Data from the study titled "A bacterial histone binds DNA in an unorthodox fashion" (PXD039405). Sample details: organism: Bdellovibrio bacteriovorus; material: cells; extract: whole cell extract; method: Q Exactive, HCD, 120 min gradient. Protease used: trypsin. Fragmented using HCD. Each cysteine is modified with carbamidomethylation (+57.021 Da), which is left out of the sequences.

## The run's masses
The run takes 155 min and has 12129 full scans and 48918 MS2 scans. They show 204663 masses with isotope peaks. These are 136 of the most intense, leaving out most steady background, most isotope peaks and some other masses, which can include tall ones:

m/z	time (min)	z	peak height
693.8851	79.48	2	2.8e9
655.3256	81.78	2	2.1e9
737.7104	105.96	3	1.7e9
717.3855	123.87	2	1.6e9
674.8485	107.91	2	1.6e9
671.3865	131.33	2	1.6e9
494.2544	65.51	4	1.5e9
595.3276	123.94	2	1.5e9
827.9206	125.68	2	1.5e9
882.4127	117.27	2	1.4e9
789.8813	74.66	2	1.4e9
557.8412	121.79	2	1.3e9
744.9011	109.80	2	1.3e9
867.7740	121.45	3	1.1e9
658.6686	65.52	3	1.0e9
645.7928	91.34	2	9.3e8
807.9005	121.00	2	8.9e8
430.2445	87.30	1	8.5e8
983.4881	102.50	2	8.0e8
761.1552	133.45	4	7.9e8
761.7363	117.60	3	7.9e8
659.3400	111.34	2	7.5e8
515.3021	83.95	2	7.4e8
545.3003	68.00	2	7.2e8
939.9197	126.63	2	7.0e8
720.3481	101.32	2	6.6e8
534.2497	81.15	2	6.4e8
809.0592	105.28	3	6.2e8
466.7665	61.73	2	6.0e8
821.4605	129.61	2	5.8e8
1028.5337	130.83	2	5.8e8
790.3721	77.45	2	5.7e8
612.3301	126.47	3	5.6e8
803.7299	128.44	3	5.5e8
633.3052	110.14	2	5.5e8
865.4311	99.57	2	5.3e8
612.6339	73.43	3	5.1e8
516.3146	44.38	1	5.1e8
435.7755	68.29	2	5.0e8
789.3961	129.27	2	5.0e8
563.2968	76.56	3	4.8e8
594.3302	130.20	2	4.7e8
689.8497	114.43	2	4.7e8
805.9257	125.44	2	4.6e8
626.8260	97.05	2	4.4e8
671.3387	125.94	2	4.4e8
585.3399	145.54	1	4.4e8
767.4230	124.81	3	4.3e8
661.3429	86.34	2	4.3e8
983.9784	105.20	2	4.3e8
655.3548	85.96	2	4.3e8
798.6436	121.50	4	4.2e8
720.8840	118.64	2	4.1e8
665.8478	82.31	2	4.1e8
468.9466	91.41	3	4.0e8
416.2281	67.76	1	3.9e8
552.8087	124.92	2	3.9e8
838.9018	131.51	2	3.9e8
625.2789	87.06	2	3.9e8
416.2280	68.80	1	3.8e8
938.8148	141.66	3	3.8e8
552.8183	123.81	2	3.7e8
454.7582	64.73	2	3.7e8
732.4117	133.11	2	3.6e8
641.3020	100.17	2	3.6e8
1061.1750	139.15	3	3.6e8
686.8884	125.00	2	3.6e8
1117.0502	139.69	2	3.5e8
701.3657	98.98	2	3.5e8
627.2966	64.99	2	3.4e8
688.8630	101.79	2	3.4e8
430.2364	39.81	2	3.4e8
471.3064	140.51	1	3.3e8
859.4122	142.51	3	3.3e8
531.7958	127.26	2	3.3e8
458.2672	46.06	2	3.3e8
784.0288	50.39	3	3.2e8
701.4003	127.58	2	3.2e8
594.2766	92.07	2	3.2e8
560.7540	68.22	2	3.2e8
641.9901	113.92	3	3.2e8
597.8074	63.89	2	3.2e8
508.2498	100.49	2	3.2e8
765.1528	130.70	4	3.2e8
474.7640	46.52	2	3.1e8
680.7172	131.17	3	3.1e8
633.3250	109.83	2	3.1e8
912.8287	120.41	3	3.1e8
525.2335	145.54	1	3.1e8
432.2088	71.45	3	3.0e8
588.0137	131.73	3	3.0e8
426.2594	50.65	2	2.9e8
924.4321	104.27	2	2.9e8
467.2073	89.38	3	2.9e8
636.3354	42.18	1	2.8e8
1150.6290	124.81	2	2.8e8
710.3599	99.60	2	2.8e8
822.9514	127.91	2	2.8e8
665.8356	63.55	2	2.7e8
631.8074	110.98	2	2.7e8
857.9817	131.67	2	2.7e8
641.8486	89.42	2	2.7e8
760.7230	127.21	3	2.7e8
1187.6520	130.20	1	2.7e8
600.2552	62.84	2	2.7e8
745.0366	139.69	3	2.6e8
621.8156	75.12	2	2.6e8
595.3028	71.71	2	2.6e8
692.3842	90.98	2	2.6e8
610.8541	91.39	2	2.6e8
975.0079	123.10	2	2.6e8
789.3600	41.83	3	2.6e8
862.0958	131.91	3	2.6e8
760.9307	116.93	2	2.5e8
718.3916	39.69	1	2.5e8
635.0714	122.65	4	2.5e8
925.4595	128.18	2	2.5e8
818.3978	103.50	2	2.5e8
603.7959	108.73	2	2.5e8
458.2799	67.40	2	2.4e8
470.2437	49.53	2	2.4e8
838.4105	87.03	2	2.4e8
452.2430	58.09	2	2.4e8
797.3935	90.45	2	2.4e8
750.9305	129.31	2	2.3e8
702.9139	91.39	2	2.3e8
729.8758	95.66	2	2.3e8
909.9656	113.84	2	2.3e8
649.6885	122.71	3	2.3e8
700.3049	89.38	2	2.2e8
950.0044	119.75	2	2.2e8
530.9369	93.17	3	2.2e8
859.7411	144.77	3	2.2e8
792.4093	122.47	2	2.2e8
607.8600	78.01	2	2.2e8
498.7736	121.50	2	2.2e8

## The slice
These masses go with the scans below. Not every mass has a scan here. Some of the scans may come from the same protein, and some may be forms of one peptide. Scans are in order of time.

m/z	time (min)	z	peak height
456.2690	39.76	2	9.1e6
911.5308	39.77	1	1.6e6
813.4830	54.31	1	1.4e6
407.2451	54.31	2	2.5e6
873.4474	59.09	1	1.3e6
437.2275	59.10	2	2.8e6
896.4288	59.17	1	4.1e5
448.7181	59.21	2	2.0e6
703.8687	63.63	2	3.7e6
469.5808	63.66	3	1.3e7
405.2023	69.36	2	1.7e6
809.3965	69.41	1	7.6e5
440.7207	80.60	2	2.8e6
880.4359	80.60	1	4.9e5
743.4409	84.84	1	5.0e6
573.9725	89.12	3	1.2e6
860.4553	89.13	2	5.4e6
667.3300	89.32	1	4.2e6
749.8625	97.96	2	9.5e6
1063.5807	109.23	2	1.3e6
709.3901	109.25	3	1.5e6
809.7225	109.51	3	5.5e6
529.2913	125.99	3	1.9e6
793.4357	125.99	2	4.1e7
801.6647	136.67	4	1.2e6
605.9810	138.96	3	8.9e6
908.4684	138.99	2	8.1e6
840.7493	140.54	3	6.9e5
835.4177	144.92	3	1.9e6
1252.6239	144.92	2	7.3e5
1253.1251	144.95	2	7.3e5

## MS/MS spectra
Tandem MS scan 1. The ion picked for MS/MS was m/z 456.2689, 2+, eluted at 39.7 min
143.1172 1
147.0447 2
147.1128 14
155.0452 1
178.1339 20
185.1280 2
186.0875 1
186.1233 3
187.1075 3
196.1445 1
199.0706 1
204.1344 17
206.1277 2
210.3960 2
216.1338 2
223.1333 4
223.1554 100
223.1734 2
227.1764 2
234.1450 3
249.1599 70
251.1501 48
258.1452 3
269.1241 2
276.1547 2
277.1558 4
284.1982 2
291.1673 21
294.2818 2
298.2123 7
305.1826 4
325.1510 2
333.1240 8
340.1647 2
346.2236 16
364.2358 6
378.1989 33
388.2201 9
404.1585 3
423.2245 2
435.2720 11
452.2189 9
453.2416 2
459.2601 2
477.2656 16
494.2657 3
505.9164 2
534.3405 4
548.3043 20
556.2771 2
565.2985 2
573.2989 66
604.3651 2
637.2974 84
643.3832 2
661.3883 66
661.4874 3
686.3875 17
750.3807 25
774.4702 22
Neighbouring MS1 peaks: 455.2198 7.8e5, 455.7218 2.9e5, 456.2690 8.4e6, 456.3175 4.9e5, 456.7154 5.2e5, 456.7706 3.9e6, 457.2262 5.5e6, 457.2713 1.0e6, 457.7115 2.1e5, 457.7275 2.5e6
ID: HIIAVSSGK
Reliability: 0.99
Could also be: nothing close
Protein: Iron-sulfur cluster carrier protein (mrp, Q6MNU8)
Annotated peaks:
m/z 223.16: a2
m/z 661.39: y7
m/z 251.15: b2
m/z 378.20: y4
m/z 774.47: y8
m/z 291.17: y3
m/z 548.30: y6
m/z 204.13: y2
m/z 346.22: b3-H2O
m/z 477.27: y5
m/z 147.11: y1
m/z 435.27: b4
m/z 298.21: internal IIA
m/z 364.24: b3
m/z 534.34: b5
m/z 186.12: y2-H2O
m/z 258.15: internal AVS
m/z 187.11: y2-NH3
m/z 185.13: internal IA
m/z 643.38: y7-H2O
m/z 227.18: internal II
m/z 459.26: y5-H2O
m/z 284.20: internal IAV

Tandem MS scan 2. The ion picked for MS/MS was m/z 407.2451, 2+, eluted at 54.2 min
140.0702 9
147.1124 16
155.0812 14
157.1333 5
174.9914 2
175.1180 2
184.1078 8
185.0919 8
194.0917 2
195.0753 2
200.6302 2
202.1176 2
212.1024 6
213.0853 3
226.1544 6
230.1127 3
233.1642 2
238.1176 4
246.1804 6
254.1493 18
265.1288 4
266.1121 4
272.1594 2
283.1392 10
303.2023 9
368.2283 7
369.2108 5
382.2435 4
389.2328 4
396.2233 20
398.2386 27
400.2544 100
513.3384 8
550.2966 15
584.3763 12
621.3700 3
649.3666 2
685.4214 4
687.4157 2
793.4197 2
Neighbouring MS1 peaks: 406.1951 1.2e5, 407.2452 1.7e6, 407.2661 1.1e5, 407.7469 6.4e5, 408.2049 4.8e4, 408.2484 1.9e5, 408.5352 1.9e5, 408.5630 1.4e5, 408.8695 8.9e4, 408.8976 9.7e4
ID: QTAIPGVK
Reliability: 0.99
Could also be: nothing close
Protein: Iron-sulfur cluster carrier protein (mrp, Q6MNU8)
Annotated peaks:
m/z 400.25: y4
m/z 398.24: parent-H2O^2
m/z 396.22: b4-H2O
m/z 254.15: internal PGV
m/z 147.11: y1
m/z 550.30: b6-H2O
m/z 155.08: internal PG
m/z 584.38: y6
m/z 283.14: b3-H2O
m/z 303.20: y3
m/z 513.34: y5
m/z 246.18: y2
m/z 212.10: b2-H2O
m/z 382.24: y4-H2O
m/z 685.42: y7
m/z 213.09: b2-NH3
m/z 230.11: b2
m/z 649.37: b7-H2O
m/z 202.12: a2
m/z 200.63: y4^2

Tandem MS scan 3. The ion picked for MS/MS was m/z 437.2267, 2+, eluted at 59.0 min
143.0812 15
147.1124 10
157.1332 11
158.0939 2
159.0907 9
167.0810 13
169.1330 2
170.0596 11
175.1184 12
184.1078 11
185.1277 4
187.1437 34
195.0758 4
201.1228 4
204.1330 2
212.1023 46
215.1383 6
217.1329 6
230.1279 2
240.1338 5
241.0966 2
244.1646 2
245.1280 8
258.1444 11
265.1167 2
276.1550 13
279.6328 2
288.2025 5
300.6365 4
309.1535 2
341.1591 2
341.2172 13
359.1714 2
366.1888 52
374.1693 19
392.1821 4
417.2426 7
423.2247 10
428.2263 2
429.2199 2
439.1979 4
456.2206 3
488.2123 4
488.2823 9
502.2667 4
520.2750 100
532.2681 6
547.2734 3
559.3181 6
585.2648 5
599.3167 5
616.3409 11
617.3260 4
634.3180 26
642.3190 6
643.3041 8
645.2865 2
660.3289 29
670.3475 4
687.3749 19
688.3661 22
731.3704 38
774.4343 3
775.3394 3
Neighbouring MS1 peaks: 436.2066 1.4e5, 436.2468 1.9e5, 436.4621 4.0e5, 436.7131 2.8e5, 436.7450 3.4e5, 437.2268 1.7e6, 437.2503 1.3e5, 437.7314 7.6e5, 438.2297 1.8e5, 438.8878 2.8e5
ID: AAPNPFEK
Reliability: 0.99
Could also be: nothing close
Protein: Iron-sulfur cluster carrier protein (mrp, Q6MNU8)
Annotated peaks:
m/z 520.28: y4
m/z 366.19: y6^2
m/z 212.10: internal PN
m/z 731.37: y6
m/z 634.32: y5
m/z 374.17: internal PFE
m/z 143.08: b2
m/z 276.16: y2
m/z 184.11: internal PN-CO
m/z 258.14: y2-H2O
m/z 423.22: y3
m/z 147.11: y1
m/z 245.13: internal PF
m/z 217.13: internal PF-CO
m/z 240.13: b3
m/z 585.26: internal PNPFE
m/z 488.21: internal NPFE
m/z 502.27: y4-H2O
m/z 456.22: internal PNPF
m/z 309.15: internal PNP
m/z 359.17: internal NPF

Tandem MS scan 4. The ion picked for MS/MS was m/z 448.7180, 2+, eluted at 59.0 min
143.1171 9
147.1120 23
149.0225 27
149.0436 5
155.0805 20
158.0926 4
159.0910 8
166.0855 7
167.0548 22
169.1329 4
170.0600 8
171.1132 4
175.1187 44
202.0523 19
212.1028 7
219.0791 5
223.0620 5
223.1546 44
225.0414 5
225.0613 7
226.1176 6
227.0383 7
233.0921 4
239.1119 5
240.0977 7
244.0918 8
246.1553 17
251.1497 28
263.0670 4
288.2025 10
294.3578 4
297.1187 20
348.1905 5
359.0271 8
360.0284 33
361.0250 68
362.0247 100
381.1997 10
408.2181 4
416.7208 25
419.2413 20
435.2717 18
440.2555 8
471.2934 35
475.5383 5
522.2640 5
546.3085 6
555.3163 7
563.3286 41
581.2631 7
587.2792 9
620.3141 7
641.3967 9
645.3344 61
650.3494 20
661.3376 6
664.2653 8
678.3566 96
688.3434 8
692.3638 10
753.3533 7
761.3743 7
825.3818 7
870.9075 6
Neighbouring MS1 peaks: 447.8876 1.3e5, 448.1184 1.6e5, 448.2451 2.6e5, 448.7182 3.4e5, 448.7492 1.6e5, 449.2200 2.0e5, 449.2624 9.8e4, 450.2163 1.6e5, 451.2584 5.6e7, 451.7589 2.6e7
ID: AM(ox)DQFLR
Reliability: 0.99
Could also be: nothing close
Protein: Iron-sulfur cluster carrier protein (mrp, Q6MNU8)
Annotated peaks:
m/z 678.36: y5
m/z 175.12: y1
m/z 563.33: y4
m/z 416.72: parent-CH4SO^2
m/z 155.08: b2-CH4SO
m/z 435.27: y3
m/z 288.20: y2
m/z 219.08: b2
m/z 158.09: y1-NH3

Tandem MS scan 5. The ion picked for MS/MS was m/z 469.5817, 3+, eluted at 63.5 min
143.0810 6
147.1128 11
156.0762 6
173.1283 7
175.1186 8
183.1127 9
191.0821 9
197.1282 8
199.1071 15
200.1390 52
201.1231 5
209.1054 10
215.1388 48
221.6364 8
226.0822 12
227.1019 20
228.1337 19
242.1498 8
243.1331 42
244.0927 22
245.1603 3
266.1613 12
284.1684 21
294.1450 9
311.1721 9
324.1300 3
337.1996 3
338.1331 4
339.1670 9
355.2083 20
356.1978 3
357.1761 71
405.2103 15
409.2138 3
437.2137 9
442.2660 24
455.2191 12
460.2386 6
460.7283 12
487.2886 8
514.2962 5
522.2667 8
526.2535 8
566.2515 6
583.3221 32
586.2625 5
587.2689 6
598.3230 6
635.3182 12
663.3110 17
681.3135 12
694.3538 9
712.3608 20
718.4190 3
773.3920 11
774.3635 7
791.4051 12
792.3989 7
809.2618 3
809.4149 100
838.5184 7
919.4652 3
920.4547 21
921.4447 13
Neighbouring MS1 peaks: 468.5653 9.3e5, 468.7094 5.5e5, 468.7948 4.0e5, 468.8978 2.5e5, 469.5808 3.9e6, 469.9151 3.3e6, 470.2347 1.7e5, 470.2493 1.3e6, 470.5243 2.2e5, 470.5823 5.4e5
ID: LENIQPELDAHK
Reliability: 0.99
Could also be: nothing close
Protein: dTDP-glucose 4,6-dehydratase (rmlB, Q6MLY4)
Annotated peaks:
m/z 809.41: y7
m/z 357.18: b3
m/z 200.14: internal NI-CO
m/z 215.14: a2
m/z 243.13: b2
m/z 583.32: y5
m/z 244.09: internal EN
m/z 284.17: y2
m/z 227.10: internal PE
m/z 355.21: y3
m/z 712.36: y6
m/z 228.13: internal NI
m/z 663.31: internal PELDAH
m/z 405.21: y7^2
m/z 199.11: internal PE-CO
m/z 791.41: y7-H2O
m/z 226.08: internal EN-H2O
m/z 266.16: y2-H2O
m/z 460.73: y8-NH3^2
m/z 147.11: y1
m/z 339.17: b3-H2O
m/z 437.21: internal LDAH
m/z 694.35: y6-H2O
m/z 242.15: internal IQ
m/z 526.25: internal PELDA
m/z 460.24: y8-H2O^2
m/z 598.32: b5
m/z 324.13: internal DAH
m/z 919.47: y8-H2O
m/z 337.20: y3-H2O

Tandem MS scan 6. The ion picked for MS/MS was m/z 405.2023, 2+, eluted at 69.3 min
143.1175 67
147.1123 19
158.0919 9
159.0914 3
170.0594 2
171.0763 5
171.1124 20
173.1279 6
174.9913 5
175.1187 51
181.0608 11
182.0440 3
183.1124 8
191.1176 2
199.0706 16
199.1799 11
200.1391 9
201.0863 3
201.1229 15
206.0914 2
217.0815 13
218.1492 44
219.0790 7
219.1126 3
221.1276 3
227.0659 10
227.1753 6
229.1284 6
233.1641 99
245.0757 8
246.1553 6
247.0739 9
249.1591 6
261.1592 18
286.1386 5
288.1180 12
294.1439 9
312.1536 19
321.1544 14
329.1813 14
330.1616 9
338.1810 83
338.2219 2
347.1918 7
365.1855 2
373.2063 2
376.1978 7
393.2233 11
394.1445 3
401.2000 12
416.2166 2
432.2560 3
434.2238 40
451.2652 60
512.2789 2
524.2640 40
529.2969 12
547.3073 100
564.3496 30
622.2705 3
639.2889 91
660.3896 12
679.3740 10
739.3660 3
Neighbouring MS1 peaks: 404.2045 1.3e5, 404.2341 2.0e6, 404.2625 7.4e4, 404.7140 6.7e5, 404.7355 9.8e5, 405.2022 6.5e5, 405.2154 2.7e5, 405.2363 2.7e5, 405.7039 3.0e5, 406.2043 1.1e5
ID: AVDMFAR
Reliability: 0.99
Could also be: nothing close
Protein: Iron-sulfur cluster carrier protein (mrp, Q6MNU8)
Annotated peaks:
m/z 639.29: y5
m/z 143.12: a2
m/z 175.12: y1
m/z 524.26: y4
m/z 171.11: b2
m/z 393.22: y3
m/z 158.09: y1-NH3
m/z 376.20: y3-NH3
m/z 246.16: y2
m/z 229.13: y2-NH3
m/z 286.14: b3
m/z 394.14: internal DMF

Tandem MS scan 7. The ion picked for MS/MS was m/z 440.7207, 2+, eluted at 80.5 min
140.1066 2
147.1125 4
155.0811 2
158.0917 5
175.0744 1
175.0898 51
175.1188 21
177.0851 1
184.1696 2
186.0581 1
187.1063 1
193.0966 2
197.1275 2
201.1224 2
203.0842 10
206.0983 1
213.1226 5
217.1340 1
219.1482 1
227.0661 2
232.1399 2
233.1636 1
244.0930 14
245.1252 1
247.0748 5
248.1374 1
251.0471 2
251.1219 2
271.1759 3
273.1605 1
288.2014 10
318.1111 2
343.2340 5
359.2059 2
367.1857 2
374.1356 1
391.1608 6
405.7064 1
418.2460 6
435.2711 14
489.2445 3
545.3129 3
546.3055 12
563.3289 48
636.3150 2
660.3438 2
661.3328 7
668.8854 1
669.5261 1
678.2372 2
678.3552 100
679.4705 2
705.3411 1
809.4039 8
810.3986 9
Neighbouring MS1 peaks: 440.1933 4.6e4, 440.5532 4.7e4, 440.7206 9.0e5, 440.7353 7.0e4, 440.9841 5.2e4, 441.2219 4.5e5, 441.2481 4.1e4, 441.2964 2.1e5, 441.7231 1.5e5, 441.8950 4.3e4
Against scan 4, this peptide measures about 15.99 Da lighter. The peaks in common include that scan's y1, y2, y3, y4 and y5. Shifted by that mass: scan 4's b2 to 203.08.
ID: AMDQFLR
Reliability: 0.99
Could also be: nothing close
Protein: Iron-sulfur cluster carrier protein (mrp, Q6MNU8)
Annotated peaks:
m/z 678.36: y5
m/z 175.09: a2
m/z 563.33: y4
m/z 175.12: y1
m/z 435.27: y3
m/z 244.09: internal DQ
m/z 546.31: y4-NH3
m/z 288.20: y2
m/z 203.08: b2
m/z 661.33: y5-NH3
m/z 391.16: internal DQF
m/z 418.25: y3-NH3
m/z 247.07: internal MD
m/z 158.09: y1-NH3
m/z 271.18: y2-NH3
m/z 660.34: y5-H2O
m/z 318.11: b3

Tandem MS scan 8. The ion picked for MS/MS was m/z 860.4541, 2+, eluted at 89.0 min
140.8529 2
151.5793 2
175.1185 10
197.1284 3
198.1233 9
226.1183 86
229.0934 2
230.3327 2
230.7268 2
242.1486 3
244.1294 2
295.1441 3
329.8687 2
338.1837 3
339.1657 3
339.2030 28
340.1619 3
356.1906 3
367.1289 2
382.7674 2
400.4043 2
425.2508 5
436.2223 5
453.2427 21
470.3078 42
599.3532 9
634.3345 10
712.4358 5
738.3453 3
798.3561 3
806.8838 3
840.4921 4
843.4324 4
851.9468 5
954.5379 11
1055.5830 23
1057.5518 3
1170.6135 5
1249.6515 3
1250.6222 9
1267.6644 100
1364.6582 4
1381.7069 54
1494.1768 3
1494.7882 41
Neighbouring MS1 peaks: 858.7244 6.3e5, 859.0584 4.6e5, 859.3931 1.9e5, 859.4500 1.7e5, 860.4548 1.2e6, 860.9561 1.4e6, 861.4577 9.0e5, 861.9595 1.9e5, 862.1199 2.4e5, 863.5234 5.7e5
ID: PQINPDTNQLEPVVR
Reliability: 0.99
Could also be: nothing close
Protein: Iron-sulfur cluster carrier protein (mrp, Q6MNU8)
Annotated peaks:
m/z 1267.66: y11
m/z 226.12: b2
m/z 1381.71: y12
m/z 470.31: y4
m/z 1494.79: y13
m/z 339.20: b3
m/z 1055.58: y9
m/z 453.24: b4
m/z 954.54: y8
m/z 175.12: y1
m/z 634.33: y11^2
m/z 198.12: a2
m/z 599.35: y5
m/z 1170.61: y10
m/z 425.25: a4
m/z 712.44: y6
m/z 436.22: b4-NH3
m/z 851.95: parent-NH3^2
m/z 840.49: y7
m/z 1249.65: y11-H2O
m/z 197.13: internal PV
m/z 356.19: internal QIN
m/z 242.15: internal QI

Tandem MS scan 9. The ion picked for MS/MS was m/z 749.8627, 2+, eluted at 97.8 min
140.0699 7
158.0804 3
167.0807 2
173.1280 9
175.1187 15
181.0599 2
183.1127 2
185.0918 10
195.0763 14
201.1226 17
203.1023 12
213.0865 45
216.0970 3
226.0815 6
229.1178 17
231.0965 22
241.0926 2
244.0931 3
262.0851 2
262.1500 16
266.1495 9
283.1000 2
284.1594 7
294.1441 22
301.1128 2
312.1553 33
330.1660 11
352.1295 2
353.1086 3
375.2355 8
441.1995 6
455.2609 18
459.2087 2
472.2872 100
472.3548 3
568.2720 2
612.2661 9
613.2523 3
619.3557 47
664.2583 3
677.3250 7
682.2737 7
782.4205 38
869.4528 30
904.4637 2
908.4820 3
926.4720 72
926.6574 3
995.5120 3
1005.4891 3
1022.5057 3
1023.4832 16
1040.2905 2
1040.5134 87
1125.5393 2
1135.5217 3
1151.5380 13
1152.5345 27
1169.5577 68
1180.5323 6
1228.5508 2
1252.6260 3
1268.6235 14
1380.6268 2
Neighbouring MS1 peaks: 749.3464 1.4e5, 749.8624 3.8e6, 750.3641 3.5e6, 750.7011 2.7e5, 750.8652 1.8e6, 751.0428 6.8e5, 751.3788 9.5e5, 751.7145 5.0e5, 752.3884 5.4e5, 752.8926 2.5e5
ID: unassigned

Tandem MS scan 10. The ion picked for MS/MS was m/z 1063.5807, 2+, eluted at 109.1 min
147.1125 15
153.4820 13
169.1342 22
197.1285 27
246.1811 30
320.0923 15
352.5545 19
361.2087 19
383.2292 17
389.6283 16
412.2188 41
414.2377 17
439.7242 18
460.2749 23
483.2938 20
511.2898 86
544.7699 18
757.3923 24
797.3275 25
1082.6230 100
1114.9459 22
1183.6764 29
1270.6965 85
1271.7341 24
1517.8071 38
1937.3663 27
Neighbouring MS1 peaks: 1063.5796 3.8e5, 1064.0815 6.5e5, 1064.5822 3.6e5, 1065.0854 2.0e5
ID: VPVSGAVM(ox)VSTPQNVALVDVK
Reliability: 0.99
Could also be: nothing close
Protein: Iron-sulfur cluster carrier protein (mrp, Q6MNU8)
Annotated peaks:
m/z 1082.62: y10
m/z 511.29: b6
m/z 1270.70: y12
m/z 412.22: internal PVSGA
m/z 246.18: y2
m/z 1183.68: y11
m/z 197.13: b2
m/z 757.39: b8
m/z 460.27: y4
m/z 169.13: a2
m/z 483.29: a6
m/z 361.21: y3
m/z 383.23: b4
m/z 147.11: y1

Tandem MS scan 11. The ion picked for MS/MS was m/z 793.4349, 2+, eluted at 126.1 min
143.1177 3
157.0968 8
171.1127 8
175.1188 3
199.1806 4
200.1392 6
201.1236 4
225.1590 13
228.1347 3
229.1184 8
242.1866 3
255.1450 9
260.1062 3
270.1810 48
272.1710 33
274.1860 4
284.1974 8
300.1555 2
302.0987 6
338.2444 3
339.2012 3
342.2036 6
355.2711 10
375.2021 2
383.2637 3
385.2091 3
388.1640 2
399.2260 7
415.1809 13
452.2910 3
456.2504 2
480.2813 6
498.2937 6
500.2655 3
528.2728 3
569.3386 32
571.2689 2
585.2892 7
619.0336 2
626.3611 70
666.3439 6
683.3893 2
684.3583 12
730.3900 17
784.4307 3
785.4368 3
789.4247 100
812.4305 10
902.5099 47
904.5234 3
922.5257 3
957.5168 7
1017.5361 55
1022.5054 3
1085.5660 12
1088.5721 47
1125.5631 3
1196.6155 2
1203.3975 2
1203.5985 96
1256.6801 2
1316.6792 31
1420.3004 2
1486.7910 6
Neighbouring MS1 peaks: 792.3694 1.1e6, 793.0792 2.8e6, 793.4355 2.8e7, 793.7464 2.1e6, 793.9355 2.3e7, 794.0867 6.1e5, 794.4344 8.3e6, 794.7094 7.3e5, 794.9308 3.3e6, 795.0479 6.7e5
ID: VGLLDADIYGPSIPR
Reliability: 0.99
Could also be: nothing close
Protein: Iron-sulfur cluster carrier protein (mrp, Q6MNU8)
Annotated peaks:
m/z 789.42: y7
m/z 1203.60: y11
m/z 626.36: y6
m/z 270.18: b3
m/z 1088.57: y10
m/z 902.51: y8
m/z 272.17: y2
m/z 1316.68: y12
m/z 415.18: internal LDAD
m/z 684.36: b7
m/z 355.27: a4
m/z 255.15: y2-NH3
m/z 171.11: internal GL
m/z 157.10: b2
m/z 284.20: internal GLL
m/z 229.12: internal LD
m/z 399.23: internal GLLD
m/z 498.29: b5
m/z 302.10: internal DAD
m/z 666.34: b7-H2O
m/z 480.28: b5-H2O
m/z 1486.79: y14
m/z 342.20: internal LLD
m/z 201.12: internal SI
m/z 175.12: y1
m/z 784.43: parent-H2O^2
m/z 383.26: b4
m/z 242.19: a3
m/z 500.27: y9-H2O^2
m/z 143.12: internal GL-CO
m/z 300.16: internal LDA

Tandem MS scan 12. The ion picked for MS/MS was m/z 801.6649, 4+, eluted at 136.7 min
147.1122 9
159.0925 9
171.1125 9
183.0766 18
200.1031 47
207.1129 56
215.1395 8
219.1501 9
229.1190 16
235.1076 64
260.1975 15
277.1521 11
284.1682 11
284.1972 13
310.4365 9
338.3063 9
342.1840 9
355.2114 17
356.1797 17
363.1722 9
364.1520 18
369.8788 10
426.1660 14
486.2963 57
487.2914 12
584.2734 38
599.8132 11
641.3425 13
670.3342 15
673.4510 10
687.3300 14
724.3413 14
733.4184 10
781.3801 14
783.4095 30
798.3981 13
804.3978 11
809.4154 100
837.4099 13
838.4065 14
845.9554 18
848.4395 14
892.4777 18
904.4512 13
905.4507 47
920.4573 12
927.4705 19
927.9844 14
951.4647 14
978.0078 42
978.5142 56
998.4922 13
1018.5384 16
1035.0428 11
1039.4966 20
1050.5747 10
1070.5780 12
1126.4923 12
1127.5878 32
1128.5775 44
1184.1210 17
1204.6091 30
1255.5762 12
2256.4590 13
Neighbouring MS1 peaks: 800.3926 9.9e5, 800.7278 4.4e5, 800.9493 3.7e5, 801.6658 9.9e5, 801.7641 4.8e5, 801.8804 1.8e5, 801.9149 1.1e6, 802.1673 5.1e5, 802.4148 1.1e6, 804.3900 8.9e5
Relative to scan 5, the neutral mass is about 1796.91 Da heavier. Recurring here: scan 5's y1, y2, y3 and y7.
ID: AQYDFVILDALTYAGRLENIQPELDAHK
Reliability: 0.90
Could also be: nothing close
Protein: dTDP-glucose 4,6-dehydratase (rmlB, Q6MLY4)
Annotated peaks:
m/z 809.42: y7
m/z 978.51: y17^2+i
m/z 200.10: b2
m/z 978.01: y17^2
m/z 1127.59: y20^2
m/z 927.47: y16^2
m/z 183.08: b2-NH3
m/z 845.96: y15^2
m/z 1184.12: y21^2
m/z 355.21: y3
m/z 724.34: b6
m/z 426.17: internal YDF
m/z 837.41: b7
m/z 920.46: y8-NH3
m/z 284.17: y2
m/z 1050.57: y9
m/z 147.11: y1
m/z 363.17: b3

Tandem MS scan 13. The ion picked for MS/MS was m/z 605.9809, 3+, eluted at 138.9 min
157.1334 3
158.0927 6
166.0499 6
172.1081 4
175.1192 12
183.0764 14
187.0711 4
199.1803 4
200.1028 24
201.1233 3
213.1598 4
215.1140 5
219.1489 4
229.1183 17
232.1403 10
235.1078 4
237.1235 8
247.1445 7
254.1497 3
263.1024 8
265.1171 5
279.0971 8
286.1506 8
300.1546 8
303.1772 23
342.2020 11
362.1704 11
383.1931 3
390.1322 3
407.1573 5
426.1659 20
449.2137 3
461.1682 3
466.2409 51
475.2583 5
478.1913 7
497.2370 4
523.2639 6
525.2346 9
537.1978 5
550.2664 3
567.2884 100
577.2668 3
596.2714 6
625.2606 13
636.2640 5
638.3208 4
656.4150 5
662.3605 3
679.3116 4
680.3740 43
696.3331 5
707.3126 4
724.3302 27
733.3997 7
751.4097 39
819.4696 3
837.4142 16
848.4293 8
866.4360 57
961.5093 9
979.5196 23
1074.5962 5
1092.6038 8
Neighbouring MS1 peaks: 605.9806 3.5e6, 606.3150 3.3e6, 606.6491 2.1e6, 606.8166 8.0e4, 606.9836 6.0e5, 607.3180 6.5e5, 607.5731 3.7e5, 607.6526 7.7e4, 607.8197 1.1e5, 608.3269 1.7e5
Compared with scan 12, this peptide measures about 1387.71 Da lighter. The peaks in common include scan 12's b2, b6 and b7.
ID: AQYDFVILDALTYAGR
Reliability: 0.99
Could also be: nothing close
Protein: dTDP-glucose 4,6-dehydratase (rmlB, Q6MLY4)
Annotated peaks:
m/z 567.29: y5
m/z 866.44: y8
m/z 466.24: y4
m/z 680.37: y6
m/z 751.41: y7
m/z 724.33: b6
m/z 200.10: b2
m/z 979.52: y9
m/z 303.18: y3
m/z 426.17: internal YDF
m/z 229.12: internal LD
m/z 837.41: b7
m/z 183.08: b2-NH3
m/z 625.26: b5
m/z 175.12: y1
m/z 342.20: internal ILD
m/z 362.17: internal DFV
m/z 232.14: y2
m/z 525.23: internal YDFV
m/z 961.51: y9-H2O
m/z 300.15: internal LDA
m/z 237.12: internal TY-CO
m/z 263.10: internal DF
m/z 279.10: internal YD
m/z 286.15: y3-NH3
m/z 1092.60: y10
m/z 848.43: y8-H2O
m/z 478.19: b4
m/z 733.40: y7-H2O
m/z 247.14: internal FV
m/z 158.09: y1-NH3
m/z 265.12: internal TY
m/z 215.11: y2-NH3
m/z 696.33: a6
m/z 407.16: internal QYD
m/z 475.26: internal DFVI
m/z 1074.60: y10-H2O
m/z 235.11: internal YA
m/z 187.07: internal DA
m/z 219.15: internal FV-CO
m/z 172.11: a2
m/z 213.16: internal VI
m/z 662.36: y6-H2O
m/z 550.27: y5-NH3
m/z 201.12: internal LD-CO
m/z 449.21: y4-NH3
m/z 461.17: b4-NH3

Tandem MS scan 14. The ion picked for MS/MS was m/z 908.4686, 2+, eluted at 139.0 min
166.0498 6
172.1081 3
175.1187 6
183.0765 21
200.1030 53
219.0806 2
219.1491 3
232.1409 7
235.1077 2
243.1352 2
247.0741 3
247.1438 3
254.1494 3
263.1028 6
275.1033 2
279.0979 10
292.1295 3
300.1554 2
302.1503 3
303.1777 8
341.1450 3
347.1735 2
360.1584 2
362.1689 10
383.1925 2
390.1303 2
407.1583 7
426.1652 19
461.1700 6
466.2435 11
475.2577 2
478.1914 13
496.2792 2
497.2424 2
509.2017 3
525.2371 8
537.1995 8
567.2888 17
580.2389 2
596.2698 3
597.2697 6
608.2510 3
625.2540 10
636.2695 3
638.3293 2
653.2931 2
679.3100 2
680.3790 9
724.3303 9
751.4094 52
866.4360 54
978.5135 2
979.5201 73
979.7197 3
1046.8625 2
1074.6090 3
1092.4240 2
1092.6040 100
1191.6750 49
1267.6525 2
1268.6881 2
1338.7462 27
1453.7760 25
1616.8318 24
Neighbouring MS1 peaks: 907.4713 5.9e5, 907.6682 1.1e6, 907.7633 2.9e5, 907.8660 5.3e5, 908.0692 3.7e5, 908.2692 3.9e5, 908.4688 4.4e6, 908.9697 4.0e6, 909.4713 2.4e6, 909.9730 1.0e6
Same neutral mass as scan 13, at another charge and at about the same time. The peaks in common include scan 13's y3, y4, y5, y6, y7, y8, y9 and y10.
ID: AQYDFVILDALTYAGR
Reliability: 0.99
Could also be: nothing close
Protein: dTDP-glucose 4,6-dehydratase (rmlB, Q6MLY4)
Annotated peaks:
m/z 1092.60: y10
m/z 979.52: y9
m/z 866.44: y8
m/z 200.10: b2
m/z 751.41: y7
m/z 1191.68: y11
m/z 1338.75: y12
m/z 1453.78: y13
m/z 1616.83: y14
m/z 183.08: b2-NH3
m/z 426.17: internal YDF
m/z 567.29: y5
m/z 478.19: b4
m/z 466.24: y4
m/z 279.10: internal YD
m/z 362.17: internal DFV
m/z 680.38: y6
m/z 724.33: b6
m/z 525.24: internal YDFV
m/z 303.18: y3
m/z 407.16: internal QYD
m/z 232.14: y2
m/z 175.12: y1
m/z 263.10: internal DF
m/z 461.17: b4-NH3
m/z 247.14: internal FV
m/z 292.13: internal QY
m/z 219.15: internal FV-CO
m/z 172.11: a2
m/z 235.11: internal YA
m/z 475.26: internal DFVI
m/z 300.16: internal LDA

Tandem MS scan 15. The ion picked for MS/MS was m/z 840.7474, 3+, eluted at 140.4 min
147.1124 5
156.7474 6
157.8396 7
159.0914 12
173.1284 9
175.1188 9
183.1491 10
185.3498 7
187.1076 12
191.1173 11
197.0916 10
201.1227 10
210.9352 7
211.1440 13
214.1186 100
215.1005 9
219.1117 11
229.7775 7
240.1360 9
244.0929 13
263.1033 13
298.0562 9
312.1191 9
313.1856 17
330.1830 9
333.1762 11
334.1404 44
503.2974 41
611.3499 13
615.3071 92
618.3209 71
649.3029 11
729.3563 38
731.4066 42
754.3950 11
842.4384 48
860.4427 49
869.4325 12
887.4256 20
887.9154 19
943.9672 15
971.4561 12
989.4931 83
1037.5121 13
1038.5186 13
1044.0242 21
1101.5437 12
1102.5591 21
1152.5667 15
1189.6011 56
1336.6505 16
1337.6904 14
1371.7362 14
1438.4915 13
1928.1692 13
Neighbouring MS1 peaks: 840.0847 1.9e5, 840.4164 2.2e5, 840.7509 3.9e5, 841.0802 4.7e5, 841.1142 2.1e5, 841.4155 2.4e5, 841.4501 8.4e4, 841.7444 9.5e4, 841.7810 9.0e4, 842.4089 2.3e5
ID: VNVPLLGMVENMAYM(ox)INPANGEK
Reliability: 0.50
Could also be: VNVPLLGMVENM(ox)AYMINPANGEK (confidence 0.25); VNVPLLGM(ox)VENMAYMINPANGEK (confidence 0.15)
Protein: Iron-sulfur cluster carrier protein (mrp, Q6MNU8)
Annotated peaks (top candidate):
m/z 214.12: b2
m/z 615.31: y6
m/z 842.44: y8
m/z 729.36: y7
m/z 313.19: b3
m/z 971.46: y9-H2O
m/z 333.18: y3
m/z 197.09: b2-NH3
m/z 147.11: y1

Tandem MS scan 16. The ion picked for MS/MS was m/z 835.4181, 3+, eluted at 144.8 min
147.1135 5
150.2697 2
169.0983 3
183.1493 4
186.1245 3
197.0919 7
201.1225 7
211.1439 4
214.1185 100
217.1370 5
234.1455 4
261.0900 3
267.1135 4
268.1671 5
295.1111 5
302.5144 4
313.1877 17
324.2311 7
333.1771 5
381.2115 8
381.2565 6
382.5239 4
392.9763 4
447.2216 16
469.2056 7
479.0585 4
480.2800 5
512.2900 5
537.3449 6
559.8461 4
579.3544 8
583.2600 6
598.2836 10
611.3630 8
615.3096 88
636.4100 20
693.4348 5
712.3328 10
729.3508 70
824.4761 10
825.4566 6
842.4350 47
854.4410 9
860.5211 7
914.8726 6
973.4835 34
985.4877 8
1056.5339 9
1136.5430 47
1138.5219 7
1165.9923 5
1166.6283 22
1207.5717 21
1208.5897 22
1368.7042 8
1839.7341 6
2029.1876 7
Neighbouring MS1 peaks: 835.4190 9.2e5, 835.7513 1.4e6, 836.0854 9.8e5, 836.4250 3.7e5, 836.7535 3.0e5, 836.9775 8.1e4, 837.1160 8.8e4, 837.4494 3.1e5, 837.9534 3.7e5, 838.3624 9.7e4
ID: VNVPLLGMVENMAYMINPANGEK
Reliability: 0.99
Could also be: nothing close
Protein: Iron-sulfur cluster carrier protein (mrp, Q6MNU8)
Annotated peaks:
m/z 214.12: b2
m/z 615.31: y6
m/z 729.35: y7
m/z 842.44: y8
m/z 1136.54: y10
m/z 973.48: y9
m/z 1166.63: b11
m/z 1207.57: y11
m/z 636.41: b6
m/z 313.19: b3
m/z 447.22: y4
m/z 824.48: b8
m/z 712.33: y7-NH3
m/z 598.28: y6-NH3
m/z 1368.70: b13
m/z 611.36: internal PLLGMV
m/z 197.09: b2-NH3
m/z 469.21: internal PANGE
m/z 324.23: internal PLL
m/z 693.43: b7
m/z 333.18: y3
m/z 512.29: internal PLLGM
m/z 147.11: y1
m/z 295.11: internal YM
m/z 183.15: internal PL-CO
m/z 211.14: internal PL
m/z 186.12: a2
m/z 169.10: internal PA

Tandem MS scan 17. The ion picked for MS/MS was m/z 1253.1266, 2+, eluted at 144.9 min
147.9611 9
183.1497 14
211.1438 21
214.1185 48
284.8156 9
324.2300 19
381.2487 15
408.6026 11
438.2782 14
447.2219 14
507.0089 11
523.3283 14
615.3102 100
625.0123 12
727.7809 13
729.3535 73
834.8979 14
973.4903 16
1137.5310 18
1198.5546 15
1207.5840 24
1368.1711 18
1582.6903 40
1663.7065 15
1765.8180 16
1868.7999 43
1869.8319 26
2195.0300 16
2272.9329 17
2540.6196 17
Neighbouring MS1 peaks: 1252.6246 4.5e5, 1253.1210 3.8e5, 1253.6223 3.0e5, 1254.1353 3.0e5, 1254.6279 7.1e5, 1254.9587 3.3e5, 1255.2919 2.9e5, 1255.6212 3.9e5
Compared with scan 16, the neutral mass is about 1.01 Da heavier. The peaks in common include that scan's b2, y4, y6, y7, y9 and y11.
ID: VNVPLLGMVEN(deam)MAYMINPANGEK
Reliability: 0.80
Could also be: VNVPLLGMVENMAYMINPANGEK with an M+1 precursor (confidence 0.10)
Protein: Iron-sulfur cluster carrier protein (mrp, Q6MNU8)
Annotated peaks (top candidate):
m/z 615.31: y6
m/z 729.35: y7
m/z 214.12: b2
m/z 1582.69: y14
m/z 1869.83: y17
m/z 1207.58: y11
m/z 211.14: internal PL
m/z 324.23: internal PLL
m/z 973.49: y9
m/z 381.25: internal PLLG
m/z 447.22: y4
m/z 183.15: internal PL-CO
m/z 523.33: b5

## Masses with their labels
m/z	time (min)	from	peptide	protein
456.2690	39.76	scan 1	HIIAVSSGK	mrp
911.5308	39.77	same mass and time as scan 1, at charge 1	HIIAVSSGK	mrp
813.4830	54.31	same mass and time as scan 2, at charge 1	QTAIPGVK	mrp
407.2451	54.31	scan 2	QTAIPGVK	mrp
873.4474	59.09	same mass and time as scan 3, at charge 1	AAPNPFEK	mrp
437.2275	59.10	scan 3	AAPNPFEK	mrp
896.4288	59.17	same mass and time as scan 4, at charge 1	AM(ox)DQFLR	mrp
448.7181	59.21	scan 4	AM(ox)DQFLR	mrp
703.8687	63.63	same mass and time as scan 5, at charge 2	LENIQPELDAHK	rmlB
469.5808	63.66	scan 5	LENIQPELDAHK	rmlB
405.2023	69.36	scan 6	AVDMFAR	mrp
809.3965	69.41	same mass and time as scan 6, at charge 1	AVDMFAR	mrp
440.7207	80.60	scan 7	AMDQFLR	mrp
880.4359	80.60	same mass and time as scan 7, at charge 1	AMDQFLR	mrp
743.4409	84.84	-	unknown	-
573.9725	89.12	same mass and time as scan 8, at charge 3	PQINPDTNQLEPVVR	mrp
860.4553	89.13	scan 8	PQINPDTNQLEPVVR	mrp
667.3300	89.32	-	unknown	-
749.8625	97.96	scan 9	unknown	-
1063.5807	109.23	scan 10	VPVSGAVM(ox)VSTPQNVALVDVK	mrp
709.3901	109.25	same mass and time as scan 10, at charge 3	VPVSGAVM(ox)VSTPQNVALVDVK	mrp
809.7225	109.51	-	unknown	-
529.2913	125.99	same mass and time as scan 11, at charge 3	VGLLDADIYGPSIPR	mrp
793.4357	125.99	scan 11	VGLLDADIYGPSIPR	mrp
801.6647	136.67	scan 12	AQYDFVILDALTYAGRLENIQPELDAHK	rmlB
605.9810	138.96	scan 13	AQYDFVILDALTYAGR	rmlB
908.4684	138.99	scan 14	AQYDFVILDALTYAGR	rmlB
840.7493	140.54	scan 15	VNVPLLGMVENMAYM(ox)INPANGEK (site uncertain)	mrp
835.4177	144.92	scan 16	VNVPLLGMVENMAYMINPANGEK	mrp
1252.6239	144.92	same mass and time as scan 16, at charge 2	VNVPLLGMVENMAYMINPANGEK	mrp
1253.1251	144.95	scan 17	VNVPLLGMVEN(deam)MAYMINPANGEK (uncertain)	mrp

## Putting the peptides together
- Scans 1, 2, 3, 4, 6, 7, 8, 10, 11, 15, 16 and 17: 9 peptides of Iron-sulfur cluster carrier protein (mrp, Q6MNU8). These scans cover residues 2-26, 49-63, 72-86, 114-120, 149-169 and 171-200 of its 266 residues.
- Scans 5, 12, 13 and 14: 3 peptides of dTDP-glucose 4,6-dehydratase (rmlB, Q6MLY4). These scans cover residues 30-57 of its 328 residues.